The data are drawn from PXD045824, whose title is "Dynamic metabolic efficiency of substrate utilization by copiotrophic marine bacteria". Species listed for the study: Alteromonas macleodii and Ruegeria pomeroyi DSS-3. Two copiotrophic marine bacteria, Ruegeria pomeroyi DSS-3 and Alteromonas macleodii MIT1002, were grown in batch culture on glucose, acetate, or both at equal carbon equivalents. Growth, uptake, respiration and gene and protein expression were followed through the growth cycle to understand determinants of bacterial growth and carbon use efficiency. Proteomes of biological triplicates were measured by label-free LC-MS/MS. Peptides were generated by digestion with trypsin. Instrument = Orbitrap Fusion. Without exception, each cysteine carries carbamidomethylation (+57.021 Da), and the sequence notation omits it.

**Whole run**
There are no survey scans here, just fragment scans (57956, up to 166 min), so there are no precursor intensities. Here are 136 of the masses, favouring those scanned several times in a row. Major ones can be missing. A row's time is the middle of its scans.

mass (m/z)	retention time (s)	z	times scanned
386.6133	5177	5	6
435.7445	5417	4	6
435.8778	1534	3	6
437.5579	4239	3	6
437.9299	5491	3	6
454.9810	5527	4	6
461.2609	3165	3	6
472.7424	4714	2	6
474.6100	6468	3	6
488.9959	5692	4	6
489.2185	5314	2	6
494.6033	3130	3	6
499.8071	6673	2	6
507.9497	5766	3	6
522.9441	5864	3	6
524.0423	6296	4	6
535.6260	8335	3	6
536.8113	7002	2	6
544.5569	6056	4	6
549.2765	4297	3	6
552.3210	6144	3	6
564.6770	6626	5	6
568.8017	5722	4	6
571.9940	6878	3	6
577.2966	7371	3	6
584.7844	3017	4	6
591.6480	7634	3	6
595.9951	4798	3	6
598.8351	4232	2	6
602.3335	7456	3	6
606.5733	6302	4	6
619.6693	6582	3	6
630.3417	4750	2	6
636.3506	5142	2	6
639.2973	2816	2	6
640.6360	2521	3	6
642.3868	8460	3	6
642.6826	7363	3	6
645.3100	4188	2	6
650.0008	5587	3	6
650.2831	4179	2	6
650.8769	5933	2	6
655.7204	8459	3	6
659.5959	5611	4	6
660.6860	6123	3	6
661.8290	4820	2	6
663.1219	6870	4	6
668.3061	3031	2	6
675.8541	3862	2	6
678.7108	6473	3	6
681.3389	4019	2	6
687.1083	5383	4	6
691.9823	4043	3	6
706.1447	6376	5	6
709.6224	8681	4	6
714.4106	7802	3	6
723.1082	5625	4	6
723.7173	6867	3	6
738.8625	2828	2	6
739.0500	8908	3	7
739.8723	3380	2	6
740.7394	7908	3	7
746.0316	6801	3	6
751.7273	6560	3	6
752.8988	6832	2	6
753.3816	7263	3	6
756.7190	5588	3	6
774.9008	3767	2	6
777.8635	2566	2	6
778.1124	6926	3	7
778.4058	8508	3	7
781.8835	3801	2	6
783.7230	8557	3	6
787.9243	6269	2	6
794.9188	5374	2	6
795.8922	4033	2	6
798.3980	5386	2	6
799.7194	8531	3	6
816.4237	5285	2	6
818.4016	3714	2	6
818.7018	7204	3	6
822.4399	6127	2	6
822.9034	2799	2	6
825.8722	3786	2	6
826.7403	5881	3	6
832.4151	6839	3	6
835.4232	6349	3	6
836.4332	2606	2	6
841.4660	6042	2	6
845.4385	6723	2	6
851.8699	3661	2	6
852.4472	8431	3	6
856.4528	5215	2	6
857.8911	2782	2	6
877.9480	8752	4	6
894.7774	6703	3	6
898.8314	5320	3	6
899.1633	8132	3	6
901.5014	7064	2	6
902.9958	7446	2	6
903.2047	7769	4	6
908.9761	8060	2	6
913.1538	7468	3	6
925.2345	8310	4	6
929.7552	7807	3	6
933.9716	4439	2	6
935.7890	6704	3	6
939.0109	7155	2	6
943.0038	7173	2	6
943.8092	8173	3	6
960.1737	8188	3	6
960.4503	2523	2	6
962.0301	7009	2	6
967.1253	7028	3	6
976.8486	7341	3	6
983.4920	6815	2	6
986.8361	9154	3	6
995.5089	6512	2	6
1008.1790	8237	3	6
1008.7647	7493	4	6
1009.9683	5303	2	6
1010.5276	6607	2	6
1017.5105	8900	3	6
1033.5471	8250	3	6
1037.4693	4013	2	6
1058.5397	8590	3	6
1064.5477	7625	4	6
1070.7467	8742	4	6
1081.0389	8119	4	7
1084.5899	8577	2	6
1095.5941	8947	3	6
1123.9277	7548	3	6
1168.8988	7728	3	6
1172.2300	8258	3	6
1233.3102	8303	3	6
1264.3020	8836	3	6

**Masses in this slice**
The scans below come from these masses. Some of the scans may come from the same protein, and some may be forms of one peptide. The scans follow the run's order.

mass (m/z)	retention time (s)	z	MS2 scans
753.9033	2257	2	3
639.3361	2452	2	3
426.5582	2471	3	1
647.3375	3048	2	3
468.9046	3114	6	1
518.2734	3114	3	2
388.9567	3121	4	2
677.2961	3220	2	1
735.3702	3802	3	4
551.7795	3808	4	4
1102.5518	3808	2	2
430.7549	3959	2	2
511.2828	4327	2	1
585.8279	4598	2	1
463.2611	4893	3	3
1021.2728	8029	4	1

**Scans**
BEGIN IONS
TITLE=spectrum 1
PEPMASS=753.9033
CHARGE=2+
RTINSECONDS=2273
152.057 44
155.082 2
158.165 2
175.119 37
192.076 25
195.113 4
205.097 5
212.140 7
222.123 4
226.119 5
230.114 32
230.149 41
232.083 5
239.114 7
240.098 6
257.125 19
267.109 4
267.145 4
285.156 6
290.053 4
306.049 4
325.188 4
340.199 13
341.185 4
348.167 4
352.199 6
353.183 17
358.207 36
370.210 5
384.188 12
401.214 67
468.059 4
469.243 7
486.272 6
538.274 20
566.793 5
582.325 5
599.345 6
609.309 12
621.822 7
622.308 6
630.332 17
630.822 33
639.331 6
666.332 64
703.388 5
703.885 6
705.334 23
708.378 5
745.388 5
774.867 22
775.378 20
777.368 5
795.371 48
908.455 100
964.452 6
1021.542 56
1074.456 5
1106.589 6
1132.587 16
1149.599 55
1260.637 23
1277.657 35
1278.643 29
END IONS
Peak identities: y1 175.119; b2-H2O 212.140; b2 230.149; internal QQ 257.125; b3-H2O 340.199; b3-NH3 341.185; b3 358.207; internal QQI 370.210; y3-NH3 384.188; y3 401.214; b4-NH3 469.243; b4 486.272; y4 538.274; y10-NH3++ 566.793; b5-NH3 582.325; b5 599.345; y5 609.309; y11-H2O++ 630.332; y11-NH3++ 630.822; y11++ 639.331; y6 666.332; p-NH3++ 745.388; y7-H2O 777.368; y7 795.371; y8 908.455; y9 1021.542; b10 1106.589; y10 1149.599; y11-NH3 1260.637; y11 1277.657
Sequence: TKQQILEGAHPER, 99%

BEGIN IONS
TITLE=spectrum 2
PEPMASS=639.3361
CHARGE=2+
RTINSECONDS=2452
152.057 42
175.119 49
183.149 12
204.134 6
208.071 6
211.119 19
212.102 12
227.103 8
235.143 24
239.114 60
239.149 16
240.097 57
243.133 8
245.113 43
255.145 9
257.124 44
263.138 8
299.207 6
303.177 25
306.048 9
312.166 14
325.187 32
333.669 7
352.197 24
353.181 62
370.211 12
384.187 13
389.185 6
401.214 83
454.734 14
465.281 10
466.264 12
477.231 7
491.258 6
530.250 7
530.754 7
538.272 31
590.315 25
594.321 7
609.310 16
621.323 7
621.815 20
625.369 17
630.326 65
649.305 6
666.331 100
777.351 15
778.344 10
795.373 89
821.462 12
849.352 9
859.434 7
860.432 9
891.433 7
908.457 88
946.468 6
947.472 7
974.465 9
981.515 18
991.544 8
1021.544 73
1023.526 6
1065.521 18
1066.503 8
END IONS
Compared with scan 1, the neutral mass is about 229.13 Da lighter. The peaks in common include scan 1's y1, y3, y4, y5, y6, y7, y8 and y9. Moved by the same mass: that scan's b5 to 370.211 (b3 here).
Peak identities: y1 175.119; internal PE 227.103; b2-H2O 239.114; b2-NH3 240.097; internal LE 243.133; b2 257.124; y6++ 333.669; b3-H2O 352.197; b3-NH3 353.181; b3 370.211; y3-NH3 384.187; y7-H2O++ 389.185; y3 401.214; y8++ 454.734; b4-H2O 465.281; b4-NH3 466.264; y4 538.272; b5-H2O 594.321; y5 609.310; p-H2O++ 630.326; y6-NH3 649.305; y6 666.331; y7-NH3 778.344; y7 795.373; b8-H2O 859.434; b8-NH3 860.432; y8-NH3 891.433; y8 908.457; y9 1021.544
Sequence: QQILEGAHPER, 99%

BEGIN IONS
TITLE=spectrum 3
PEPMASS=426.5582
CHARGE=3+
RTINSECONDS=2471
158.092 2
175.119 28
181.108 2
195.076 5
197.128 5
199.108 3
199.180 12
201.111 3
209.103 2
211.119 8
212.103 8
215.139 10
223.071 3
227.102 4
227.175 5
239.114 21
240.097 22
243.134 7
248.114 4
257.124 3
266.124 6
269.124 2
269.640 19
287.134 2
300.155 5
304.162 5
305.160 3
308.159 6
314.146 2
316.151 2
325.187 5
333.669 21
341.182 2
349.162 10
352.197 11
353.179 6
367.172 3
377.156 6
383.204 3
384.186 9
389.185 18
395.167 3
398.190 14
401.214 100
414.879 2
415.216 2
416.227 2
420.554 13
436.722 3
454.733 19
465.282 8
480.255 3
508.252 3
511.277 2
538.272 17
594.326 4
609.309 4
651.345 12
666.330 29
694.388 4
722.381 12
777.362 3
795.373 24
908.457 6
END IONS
The same neutral mass as scan 2, in a different charge state and at about the same time. Shared peaks include scan 2's y3, y4, y5, y6, y6++, y7, y8 and y8++.
Peak identities: y1-NH3 158.092; y1 175.119; internal AH-CO 181.108; internal PE-CO 199.108; internal IL-CO 199.180; y3++ 201.111; internal AH 209.103; internal LE-CO 215.139; internal PE 227.102; internal IL 227.175; b2-H2O 239.114; b2-NH3 240.097; internal LE 243.134; b2 257.124; internal GAH 266.124; y4++ 269.640; y2-NH3 287.134; internal LEG 300.155; y2 304.162; y5++ 305.160; y6++ 333.669; b3-H2O 352.197; b3-NH3 353.179; y3-H2O 383.204; y3-NH3 384.186; y7-H2O++ 389.185; internal EGAH 395.167; y7++ 398.190; y3 401.214; p-H2O+++ 420.554; y8++ 454.733; b4-H2O 465.282; y9++ 511.277; y4 538.272; b5-H2O 594.326; y5 609.309; b6-H2O 651.345; y6 666.330; b7-H2O 722.381; y7-H2O 777.362; y7 795.373; y8 908.457
Sequence: QQILEGAHPER, 99%

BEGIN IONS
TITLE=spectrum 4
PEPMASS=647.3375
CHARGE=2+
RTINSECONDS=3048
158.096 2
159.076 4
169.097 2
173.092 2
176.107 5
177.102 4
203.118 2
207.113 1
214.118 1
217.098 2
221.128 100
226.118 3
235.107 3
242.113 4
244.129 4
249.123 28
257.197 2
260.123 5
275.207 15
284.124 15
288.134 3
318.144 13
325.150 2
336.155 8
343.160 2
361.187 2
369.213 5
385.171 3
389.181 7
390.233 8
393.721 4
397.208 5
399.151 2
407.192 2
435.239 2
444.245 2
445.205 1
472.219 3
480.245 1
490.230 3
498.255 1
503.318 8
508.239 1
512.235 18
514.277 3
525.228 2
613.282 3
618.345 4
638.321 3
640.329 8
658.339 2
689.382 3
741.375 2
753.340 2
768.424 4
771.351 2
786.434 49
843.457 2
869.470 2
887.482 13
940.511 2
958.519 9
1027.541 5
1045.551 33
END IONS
Peak identities: internal SA 159.076; internal PA 169.097; internal AT 173.092; internal FS-CO 207.113; internal FS-H2O 217.098; a2 221.128; internal FS 235.107; internal SAT-H2O 242.113; internal DK 244.129; b2 249.123; y2-H2O 257.197; internal SAT 260.123; y2 275.207; internal PAD 284.124; b3-H2O 318.144; b3 336.155; internal TPAD 385.171; b4-H2O 389.181; y3 390.233; y7++ 393.721; internal PADI 397.208; b4 407.192; y8-H2O++ 435.239; y8++ 444.245; a5 480.245; b5-H2O 490.230; y4 503.318; b5 508.239; internal PADID 512.235; y10-H2O++ 514.277; y5 618.345; internal PADIDK 640.329; y6 689.382; y7-H2O 768.424; y7 786.434; y8-H2O 869.470; y8 887.482; y9-H2O 940.511; y9 958.519; y10-H2O 1027.541; y10 1045.551
Sequence: TFSATPADIDKK, 99%

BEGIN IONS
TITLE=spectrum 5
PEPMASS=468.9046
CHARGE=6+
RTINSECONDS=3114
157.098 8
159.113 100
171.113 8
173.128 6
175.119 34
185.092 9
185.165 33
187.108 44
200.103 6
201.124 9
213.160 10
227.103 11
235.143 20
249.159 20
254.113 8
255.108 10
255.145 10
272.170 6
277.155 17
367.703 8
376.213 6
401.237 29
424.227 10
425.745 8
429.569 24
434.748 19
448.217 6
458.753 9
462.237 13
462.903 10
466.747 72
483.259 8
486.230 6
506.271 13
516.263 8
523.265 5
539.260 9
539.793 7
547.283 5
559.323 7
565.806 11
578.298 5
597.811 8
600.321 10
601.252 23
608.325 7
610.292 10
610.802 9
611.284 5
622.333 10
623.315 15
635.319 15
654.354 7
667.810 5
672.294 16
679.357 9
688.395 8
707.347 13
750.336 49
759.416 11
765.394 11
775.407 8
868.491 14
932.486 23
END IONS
Peak identities: a2 249.159; b2 277.155; y6-NH3++ 367.703; y6++ 376.213; y7++ 425.745; y8++ 483.259; b5 506.271; y9++ 539.793; y5-CH4SO 559.323; y5 623.315; b12++ 667.810
Sequence: IYAGTEHPHEAQAPEVLDVKSM(ox)NKK, 90%

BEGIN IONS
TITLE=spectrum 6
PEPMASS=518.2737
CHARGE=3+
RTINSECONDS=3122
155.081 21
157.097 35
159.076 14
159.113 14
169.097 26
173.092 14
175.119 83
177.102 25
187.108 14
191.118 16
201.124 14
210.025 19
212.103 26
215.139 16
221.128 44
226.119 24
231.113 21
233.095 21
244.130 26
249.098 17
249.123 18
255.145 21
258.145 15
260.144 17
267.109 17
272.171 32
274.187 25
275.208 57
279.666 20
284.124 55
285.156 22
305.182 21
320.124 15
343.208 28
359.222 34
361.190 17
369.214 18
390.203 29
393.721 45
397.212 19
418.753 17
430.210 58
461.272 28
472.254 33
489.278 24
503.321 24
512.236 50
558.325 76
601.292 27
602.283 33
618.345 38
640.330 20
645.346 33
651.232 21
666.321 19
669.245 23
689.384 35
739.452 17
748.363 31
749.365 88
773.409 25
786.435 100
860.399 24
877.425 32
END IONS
Compared with scan 4, this peptide measures about 259.14 Da heavier. The peaks in common include that scan's y2, y4, y5, y6, y7 and y7++. Shifted by that mass: that scan's b4 to 666.321 (b6 here).
Peak identities: y3-NH3++ 187.108; b2 260.144; y2 275.208; internal PAD 284.124; b3 361.190; y7++ 393.721; y4 503.321; internal PADID 512.236; y5 618.345; internal PADIDK 640.330; b6 666.321; y6 689.384; b7-H2O 749.365; y7 786.435
Sequence: MKTFSATPADIDKK, 99%

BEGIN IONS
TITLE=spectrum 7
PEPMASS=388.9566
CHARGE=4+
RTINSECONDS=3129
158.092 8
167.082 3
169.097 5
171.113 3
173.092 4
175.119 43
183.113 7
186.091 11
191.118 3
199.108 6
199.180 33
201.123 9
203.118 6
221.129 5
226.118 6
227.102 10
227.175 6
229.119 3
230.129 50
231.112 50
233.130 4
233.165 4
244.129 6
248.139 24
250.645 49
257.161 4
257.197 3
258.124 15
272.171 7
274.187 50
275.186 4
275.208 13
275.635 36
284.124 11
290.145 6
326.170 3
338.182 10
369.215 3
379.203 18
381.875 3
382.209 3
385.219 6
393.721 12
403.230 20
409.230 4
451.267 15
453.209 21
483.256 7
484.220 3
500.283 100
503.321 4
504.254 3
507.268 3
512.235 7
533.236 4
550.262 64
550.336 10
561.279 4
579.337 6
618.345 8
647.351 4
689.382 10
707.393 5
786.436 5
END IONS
The same neutral mass as scan 6, in a different charge state and at about the same time. Shared peaks include scan 6's y2, y4, y5, y6, y7 and y7++.
Peak identities: y2-H2O 257.197; y2 275.208; y7++ 393.721; y4 503.321; y5 618.345; y6 689.382; y7 786.436
Sequence: MKTFSATPADIDKK, 90%

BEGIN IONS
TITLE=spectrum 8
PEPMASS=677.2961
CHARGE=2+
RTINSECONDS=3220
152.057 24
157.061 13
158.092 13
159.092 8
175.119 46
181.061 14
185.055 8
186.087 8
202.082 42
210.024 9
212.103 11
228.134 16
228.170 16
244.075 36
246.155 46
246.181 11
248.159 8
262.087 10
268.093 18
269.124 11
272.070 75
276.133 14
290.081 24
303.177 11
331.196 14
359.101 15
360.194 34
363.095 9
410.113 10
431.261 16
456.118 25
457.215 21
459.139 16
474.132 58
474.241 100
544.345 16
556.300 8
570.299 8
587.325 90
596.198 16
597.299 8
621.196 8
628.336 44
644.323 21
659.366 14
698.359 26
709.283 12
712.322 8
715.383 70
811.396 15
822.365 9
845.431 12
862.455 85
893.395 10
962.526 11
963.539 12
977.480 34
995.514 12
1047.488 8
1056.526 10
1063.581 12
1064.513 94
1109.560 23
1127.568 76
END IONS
Peak identities: y1-NH3 158.092; y1 175.119; internal GQ 186.087; internal IN 228.134; a2 262.087; b2-H2O 272.070; internal FQ 276.133; b2 290.081; y2 303.177; b3-H2O 359.101; internal CSD 363.095; y4-NH3 457.215; b4-H2O 474.132; y4 474.241; y5-NH3 570.299; y5 587.325; b5-H2O 621.196; y6-NH3 698.359; y6 715.383; y7-NH3 845.431; y7 862.455; y8 977.480; y9-NH3 1047.488; y9 1064.513
Sequence: ECSDFQINGQR, 99%

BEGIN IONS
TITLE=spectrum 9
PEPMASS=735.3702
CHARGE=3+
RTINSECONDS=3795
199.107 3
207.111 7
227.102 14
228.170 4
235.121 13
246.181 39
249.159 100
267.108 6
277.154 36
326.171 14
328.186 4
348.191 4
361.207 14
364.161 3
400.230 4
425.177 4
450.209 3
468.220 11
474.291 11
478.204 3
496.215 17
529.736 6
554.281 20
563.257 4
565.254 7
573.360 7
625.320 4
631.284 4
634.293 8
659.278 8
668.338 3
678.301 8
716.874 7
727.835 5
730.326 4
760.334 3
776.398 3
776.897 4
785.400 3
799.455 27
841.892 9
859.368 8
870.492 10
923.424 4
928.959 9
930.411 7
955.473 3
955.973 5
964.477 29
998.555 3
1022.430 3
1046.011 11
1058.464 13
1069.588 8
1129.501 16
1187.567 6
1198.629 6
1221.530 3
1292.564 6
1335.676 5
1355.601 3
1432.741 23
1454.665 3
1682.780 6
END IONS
Peak identities: internal PE-CO 199.107; internal PE 227.102; y2-H2O 228.170; internal HP 235.121; y2 246.181; a2 249.159; internal EH 267.108; b2 277.154; internal PEV 326.171; internal VLD 328.186; b3 348.191; y3 361.207; internal EHP 364.161; y7++ 400.230; internal GTEH 425.177; y4 474.291; internal PEVLD 554.281; internal PHEAQ 563.257; y5 573.360; internal PHEAQA 634.293; y13++ 716.874; y14-H2O++ 776.398; y14-NH3++ 776.897; y14++ 785.400; y7 799.455; y8 870.492; y17++ 928.959; y18-H2O++ 955.473; y18-NH3++ 955.973; y18++ 964.477; y9 998.555; y19++ 1046.011; y10 1069.588; y11 1198.629; y13 1432.741
Sequence: IYAGTEHPHEAQAPEVLDVK, 99%

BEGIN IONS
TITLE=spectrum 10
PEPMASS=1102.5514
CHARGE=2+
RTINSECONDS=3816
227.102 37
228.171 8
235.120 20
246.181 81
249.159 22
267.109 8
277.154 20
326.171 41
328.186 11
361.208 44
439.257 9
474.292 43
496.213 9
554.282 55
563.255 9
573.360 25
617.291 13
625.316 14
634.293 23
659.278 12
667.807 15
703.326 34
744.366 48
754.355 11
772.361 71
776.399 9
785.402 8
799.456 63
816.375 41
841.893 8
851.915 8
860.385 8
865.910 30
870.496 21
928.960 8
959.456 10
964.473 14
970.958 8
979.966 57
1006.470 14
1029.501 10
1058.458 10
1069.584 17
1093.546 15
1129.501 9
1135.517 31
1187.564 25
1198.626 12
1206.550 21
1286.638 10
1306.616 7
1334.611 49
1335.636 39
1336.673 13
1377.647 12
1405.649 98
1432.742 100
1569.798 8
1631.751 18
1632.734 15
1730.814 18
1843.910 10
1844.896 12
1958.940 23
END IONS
The same neutral mass as scan 9, in a different charge state and at about the same time. The peaks in common include that scan's y7, y8, y10, y11, y13, y14++, y17++ and y18++.
Peak identities: internal PE 227.102; y2-H2O 228.171; internal HP 235.120; y2 246.181; a2 249.159; internal EH 267.109; b2 277.154; internal PEV 326.171; internal VLD 328.186; y3 361.208; internal PEVL 439.257; y4 474.292; internal PEVLD 554.282; internal PHEAQ 563.255; y5 573.360; b6-H2O 617.291; internal PHEAQA 634.293; b12++ 667.807; b13++ 703.326; a7 744.366; b7-H2O 754.355; b7 772.361; y14-H2O++ 776.399; y14++ 785.402; y7 799.456; b15++ 816.375; b16++ 865.910; y8 870.496; y17++ 928.960; y18++ 964.473; b18-H2O++ 970.958; b18++ 979.966; b9 1006.470; b19++ 1029.501; y10 1069.584; p-H2O++ 1093.546; b10 1135.517; y11 1198.626; b11 1206.550; a12 1306.616; b12 1334.611; a13 1377.647; b13 1405.649; y13 1432.742; y14 1569.798; b15 1631.751; b16 1730.814; b17 1843.910; b18 1958.940
Sequence: IYAGTEHPHEAQAPEVLDVK, 99%

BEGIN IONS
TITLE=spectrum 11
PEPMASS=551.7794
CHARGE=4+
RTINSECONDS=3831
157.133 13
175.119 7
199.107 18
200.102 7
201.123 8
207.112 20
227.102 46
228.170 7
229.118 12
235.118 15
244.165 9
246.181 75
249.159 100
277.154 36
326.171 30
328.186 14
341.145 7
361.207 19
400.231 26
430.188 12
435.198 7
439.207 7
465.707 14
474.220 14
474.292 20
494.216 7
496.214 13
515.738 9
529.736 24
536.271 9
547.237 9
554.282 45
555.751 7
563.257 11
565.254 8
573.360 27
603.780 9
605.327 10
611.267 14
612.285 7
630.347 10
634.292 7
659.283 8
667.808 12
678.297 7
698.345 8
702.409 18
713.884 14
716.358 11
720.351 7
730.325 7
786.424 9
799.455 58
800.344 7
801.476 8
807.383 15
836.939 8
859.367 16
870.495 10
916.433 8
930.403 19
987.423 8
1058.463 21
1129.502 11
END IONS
Same neutral mass as scan 10, at another charge and at about the same time. Recurring here: scan 10's b2, b12++, y2, y3, y4, y5, y7 and y8.
Peak identities: internal PE-CO 199.107; internal AQ 200.102; internal EV-CO 201.123; internal PE 227.102; y2-H2O 228.170; internal EV 229.118; internal HP 235.118; y2 246.181; a2 249.159; b2 277.154; internal PEV 326.171; internal VLD 328.186; y3 361.207; y7++ 400.231; internal PHEA 435.198; y4 474.292; internal PEVLD 554.282; internal PHEAQ 563.257; y5 573.360; b11++ 603.780; internal PHEAQA 634.292; b12++ 667.808; y6 702.409; y7 799.455; y8 870.495
Sequence: IYAGTEHPHEAQAPEVLDVK, 90%

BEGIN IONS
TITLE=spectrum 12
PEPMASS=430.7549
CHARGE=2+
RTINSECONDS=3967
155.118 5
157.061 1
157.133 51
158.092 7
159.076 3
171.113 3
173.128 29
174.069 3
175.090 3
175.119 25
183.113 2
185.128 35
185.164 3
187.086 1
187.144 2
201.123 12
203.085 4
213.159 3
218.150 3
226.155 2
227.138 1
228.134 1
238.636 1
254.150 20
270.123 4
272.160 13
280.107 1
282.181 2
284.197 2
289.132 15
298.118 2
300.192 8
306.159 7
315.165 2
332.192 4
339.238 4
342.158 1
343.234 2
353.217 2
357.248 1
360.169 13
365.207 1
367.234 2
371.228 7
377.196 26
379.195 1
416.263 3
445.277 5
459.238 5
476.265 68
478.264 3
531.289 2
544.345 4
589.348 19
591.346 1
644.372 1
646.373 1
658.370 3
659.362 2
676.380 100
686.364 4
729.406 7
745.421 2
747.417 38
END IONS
Peak identities: a2 157.133; y1-NH3 158.092; internal AS 159.076; internal VA 171.113; internal SI-CO 173.128; internal AM-CO 175.090; y1 175.119; internal SI-H2O 183.113; b2 185.128; internal IV-CO 185.164; internal SI 201.123; internal AM 203.085; internal IV 213.159; y4++ 238.636; b3-H2O 254.150; b3 272.160; internal SIV-H2O 282.181; internal IVA 284.197; y2-NH3 289.132; internal SIV 300.192; y2 306.159; y3-NH3 360.169; y7-H2O++ 365.207; b4-H2O 367.234; internal ASIV 371.228; y3 377.196; y4-NH3 459.238; y4 476.265; y5 589.348; y6-H2O 658.370; y6 676.380; y7-H2O 729.406; y7 747.417
Sequence: LASIVAMR, 99%

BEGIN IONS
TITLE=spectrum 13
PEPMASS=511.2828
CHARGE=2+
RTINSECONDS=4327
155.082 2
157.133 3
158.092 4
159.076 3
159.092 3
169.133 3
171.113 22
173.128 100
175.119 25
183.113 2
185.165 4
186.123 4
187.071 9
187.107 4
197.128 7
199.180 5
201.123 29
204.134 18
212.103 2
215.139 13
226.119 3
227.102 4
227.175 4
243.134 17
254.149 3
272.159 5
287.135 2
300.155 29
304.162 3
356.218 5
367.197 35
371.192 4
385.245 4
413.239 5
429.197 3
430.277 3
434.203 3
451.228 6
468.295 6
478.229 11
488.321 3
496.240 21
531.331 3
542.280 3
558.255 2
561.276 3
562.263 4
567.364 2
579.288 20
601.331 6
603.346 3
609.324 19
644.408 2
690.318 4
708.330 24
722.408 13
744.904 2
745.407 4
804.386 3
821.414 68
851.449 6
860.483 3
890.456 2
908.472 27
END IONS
Peak identities: b2 171.113; y2-H2O 186.123; y2-NH3 187.107; y2 204.134; a3 272.159; b3 300.155; internal ELI 356.218; y3 367.197; a4 385.245; b4 413.239; y4-H2O 478.229; y4 496.240; y5 609.324; y6 722.408; y7 851.449; y8-H2O 890.456; y8 908.472
Sequence: LGELIEYGK, 99%
Looks chimeric with: TVLEQFER/2 at m/z 511.27, with y1 175.119; b2 201.123; y2 304.162; y3 451.228; y4 579.288; y5 708.330; y6 821.414

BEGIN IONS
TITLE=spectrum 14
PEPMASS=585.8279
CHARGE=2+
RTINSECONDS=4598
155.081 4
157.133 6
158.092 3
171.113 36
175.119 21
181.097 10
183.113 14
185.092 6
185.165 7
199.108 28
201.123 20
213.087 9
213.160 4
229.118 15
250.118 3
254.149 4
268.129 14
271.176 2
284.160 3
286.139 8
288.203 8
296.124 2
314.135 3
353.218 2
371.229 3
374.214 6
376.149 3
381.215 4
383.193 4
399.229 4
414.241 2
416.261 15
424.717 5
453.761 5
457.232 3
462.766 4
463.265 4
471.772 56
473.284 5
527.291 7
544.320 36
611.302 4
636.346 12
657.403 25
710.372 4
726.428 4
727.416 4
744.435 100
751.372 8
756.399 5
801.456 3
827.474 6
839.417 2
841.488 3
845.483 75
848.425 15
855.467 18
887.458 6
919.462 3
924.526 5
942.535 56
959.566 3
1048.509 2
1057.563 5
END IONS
Peak identities: y1-NH3 158.092; internal PT-CO 171.113; y1 175.119; internal PT-H2O 181.097; internal DP-CO 185.092; internal PT 199.108; a2 201.123; internal DP 213.087; b2 229.118; internal PTS-H2O 268.129; y2-NH3 271.176; internal PTS 286.139; y2 288.203; internal DPT-H2O 296.124; internal DPT 314.135; y7-H2O++ 414.241; y3 416.261; y8-H2O++ 462.766; y8-H2O++ isotope 463.265; y8++ 471.772; y4-NH3 527.291; y4 544.320; y5 657.403; y6-H2O 726.428; y6-NH3 727.416; y6 744.435; y7-H2O 827.474; y7 845.483; y8-H2O 924.526; y8 942.535; y9 1057.563
Sequence: LDPTSLQQLR, 99%
Looks chimeric with: VLEDPGVEAPDYVAQR/3 at m/z 586.63, with b2 213.160; y3 374.214; b4 457.232; y4 473.284; b6 611.302; y5 636.346; b7 710.372; y6 751.372; b8 839.417; y7 848.425; y8 919.462; y9 1048.509

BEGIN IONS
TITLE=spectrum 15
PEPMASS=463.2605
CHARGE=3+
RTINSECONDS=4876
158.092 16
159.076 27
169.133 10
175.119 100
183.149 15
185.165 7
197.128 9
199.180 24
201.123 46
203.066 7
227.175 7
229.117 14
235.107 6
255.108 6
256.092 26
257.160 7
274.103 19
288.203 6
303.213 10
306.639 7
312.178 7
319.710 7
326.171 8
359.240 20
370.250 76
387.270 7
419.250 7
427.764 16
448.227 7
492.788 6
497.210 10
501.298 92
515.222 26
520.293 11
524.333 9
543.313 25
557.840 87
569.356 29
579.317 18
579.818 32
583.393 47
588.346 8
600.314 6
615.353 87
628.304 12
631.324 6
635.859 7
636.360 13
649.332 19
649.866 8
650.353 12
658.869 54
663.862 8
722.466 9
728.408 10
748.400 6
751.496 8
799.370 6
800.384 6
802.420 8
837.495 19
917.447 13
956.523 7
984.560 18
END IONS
Peak identities: y1-NH3 158.092; b2 159.076; internal PV-CO 169.133; y1 175.119; internal PV 197.128; internal DI-CO 201.123; internal SD 203.066; internal DI 229.117; b3-H2O 256.092; y2-NH3 257.160; b3 274.103; y6++ 370.250; y3 387.270; y7-NH3++ 419.250; y7++ 427.764; y8-NH3++ 492.788; y8++ 501.298; y9++ 557.840; y5 583.393; y10++ 615.353; y11-H2O++ 649.866; y11-NH3++ 650.353; y11++ 658.869; y6-NH3 722.466; y7-NH3 837.495; y8-NH3 984.560
Sequence: ASDIFDRPVLVR, 99%

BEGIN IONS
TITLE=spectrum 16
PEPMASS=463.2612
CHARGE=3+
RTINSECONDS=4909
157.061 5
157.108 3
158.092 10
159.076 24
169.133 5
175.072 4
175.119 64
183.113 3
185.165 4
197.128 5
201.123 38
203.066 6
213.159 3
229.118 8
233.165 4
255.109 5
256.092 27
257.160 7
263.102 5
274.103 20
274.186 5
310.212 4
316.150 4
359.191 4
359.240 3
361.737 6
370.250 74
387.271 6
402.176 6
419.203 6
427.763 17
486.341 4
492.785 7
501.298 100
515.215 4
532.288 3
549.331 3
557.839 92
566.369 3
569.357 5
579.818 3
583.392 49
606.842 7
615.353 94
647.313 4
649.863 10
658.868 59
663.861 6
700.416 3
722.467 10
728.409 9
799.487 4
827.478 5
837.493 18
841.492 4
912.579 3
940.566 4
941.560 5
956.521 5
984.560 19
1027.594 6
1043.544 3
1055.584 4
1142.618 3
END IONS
Same precursor as scan 15. Shared peaks include scan 15's y3, y5, y6++, y7++, y8++, y9++, y10++ and y11++.
Peak identities: y1-H2O 157.108; y1-NH3 158.092; b2 159.076; internal PV-CO 169.133; internal SD-CO 175.072; y1 175.119; internal VL-CO 185.165; internal PV 197.128; internal DI-CO 201.123; internal SD 203.066; internal VL 213.159; internal DI 229.118; b3-H2O 256.092; y2-NH3 257.160; internal FD 263.102; b3 274.103; y2 274.186; internal PVL 310.212; internal SDI 316.150; y6-NH3++ 361.737; y6++ 370.250; y3 387.271; internal FDR 419.203; y7++ 427.763; y4 486.341; y8-NH3++ 492.785; y8++ 501.298; internal IFDR 532.288; y9-NH3++ 549.331; y9++ 557.839; y5-NH3 566.369; y5 583.392; y10-NH3++ 606.842; y10++ 615.353; y11-H2O++ 649.863; y11++ 658.868; y6-NH3 722.467; y7-NH3 837.493; y8-NH3 984.560
Sequence: ASDIFDRPVLVR, 99%

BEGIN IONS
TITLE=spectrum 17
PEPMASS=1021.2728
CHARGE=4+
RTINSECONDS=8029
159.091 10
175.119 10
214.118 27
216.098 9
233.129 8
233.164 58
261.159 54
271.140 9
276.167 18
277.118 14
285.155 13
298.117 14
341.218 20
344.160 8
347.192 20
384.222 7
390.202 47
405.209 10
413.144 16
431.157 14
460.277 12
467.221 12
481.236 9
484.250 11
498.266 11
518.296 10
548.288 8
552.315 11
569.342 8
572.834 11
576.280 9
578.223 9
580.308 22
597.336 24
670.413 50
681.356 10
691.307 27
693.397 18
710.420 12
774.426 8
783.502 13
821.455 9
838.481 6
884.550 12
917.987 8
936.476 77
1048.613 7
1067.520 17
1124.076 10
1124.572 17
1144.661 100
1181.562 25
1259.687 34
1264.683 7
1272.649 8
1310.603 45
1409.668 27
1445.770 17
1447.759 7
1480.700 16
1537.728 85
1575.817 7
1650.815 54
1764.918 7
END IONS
Peak identities: none made
Sequence: no reliable match

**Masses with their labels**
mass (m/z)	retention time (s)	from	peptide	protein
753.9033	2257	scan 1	TKQQILEGAHPER	rplM
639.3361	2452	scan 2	QQILEGAHPER	rplM
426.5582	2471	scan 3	QQILEGAHPER	rplM
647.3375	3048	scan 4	TFSATPADIDKK	rplM
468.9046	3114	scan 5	IYAGTEHPHEAQAPEVLDVKSM(ox)NKK	rplM
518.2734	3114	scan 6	MKTFSATPADIDKK	rplM
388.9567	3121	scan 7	MKTFSATPADIDKK	rplM
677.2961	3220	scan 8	ECSDFQINGQR	Endonuclease GajA/Old nuclease/RecF-like AAA domain-containing protein (Q5LSS3)
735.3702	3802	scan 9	IYAGTEHPHEAQAPEVLDVK	rplM
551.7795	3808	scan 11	IYAGTEHPHEAQAPEVLDVK	rplM
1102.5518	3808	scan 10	IYAGTEHPHEAQAPEVLDVK	rplM
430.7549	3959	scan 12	LASIVAMR	rplM
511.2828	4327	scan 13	LGELIEYGK	Endonuclease GajA/Old nuclease/RecF-like AAA domain-containing protein (Q5LSS3)
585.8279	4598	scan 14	LDPTSLQQLR	Endonuclease GajA/Old nuclease/RecF-like AAA domain-containing protein (Q5LSS3)
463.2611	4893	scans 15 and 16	ASDIFDRPVLVR	Endonuclease GajA/Old nuclease/RecF-like AAA domain-containing protein (Q5LSS3)
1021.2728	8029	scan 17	no label	-

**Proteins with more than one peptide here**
- Scans 1, 2, 3, 4, 5, 6, 7, 9, 10, 11 and 12: 7 peptides of Large ribosomal subunit protein uL13 (rplM, Q5LSS5). These scans cover residues 1-14, 28-35, 87-99 and 124-148 of its 152 residues.
- Scans 8, 13, 14, 15 and 16: 4 peptides of Endonuclease GajA/Old nuclease/RecF-like AAA domain-containing protein (SPO1693, Q5LSS3). These scans cover residues 159-169, 183-194, 247-256 and 478-486 of its 531 residues.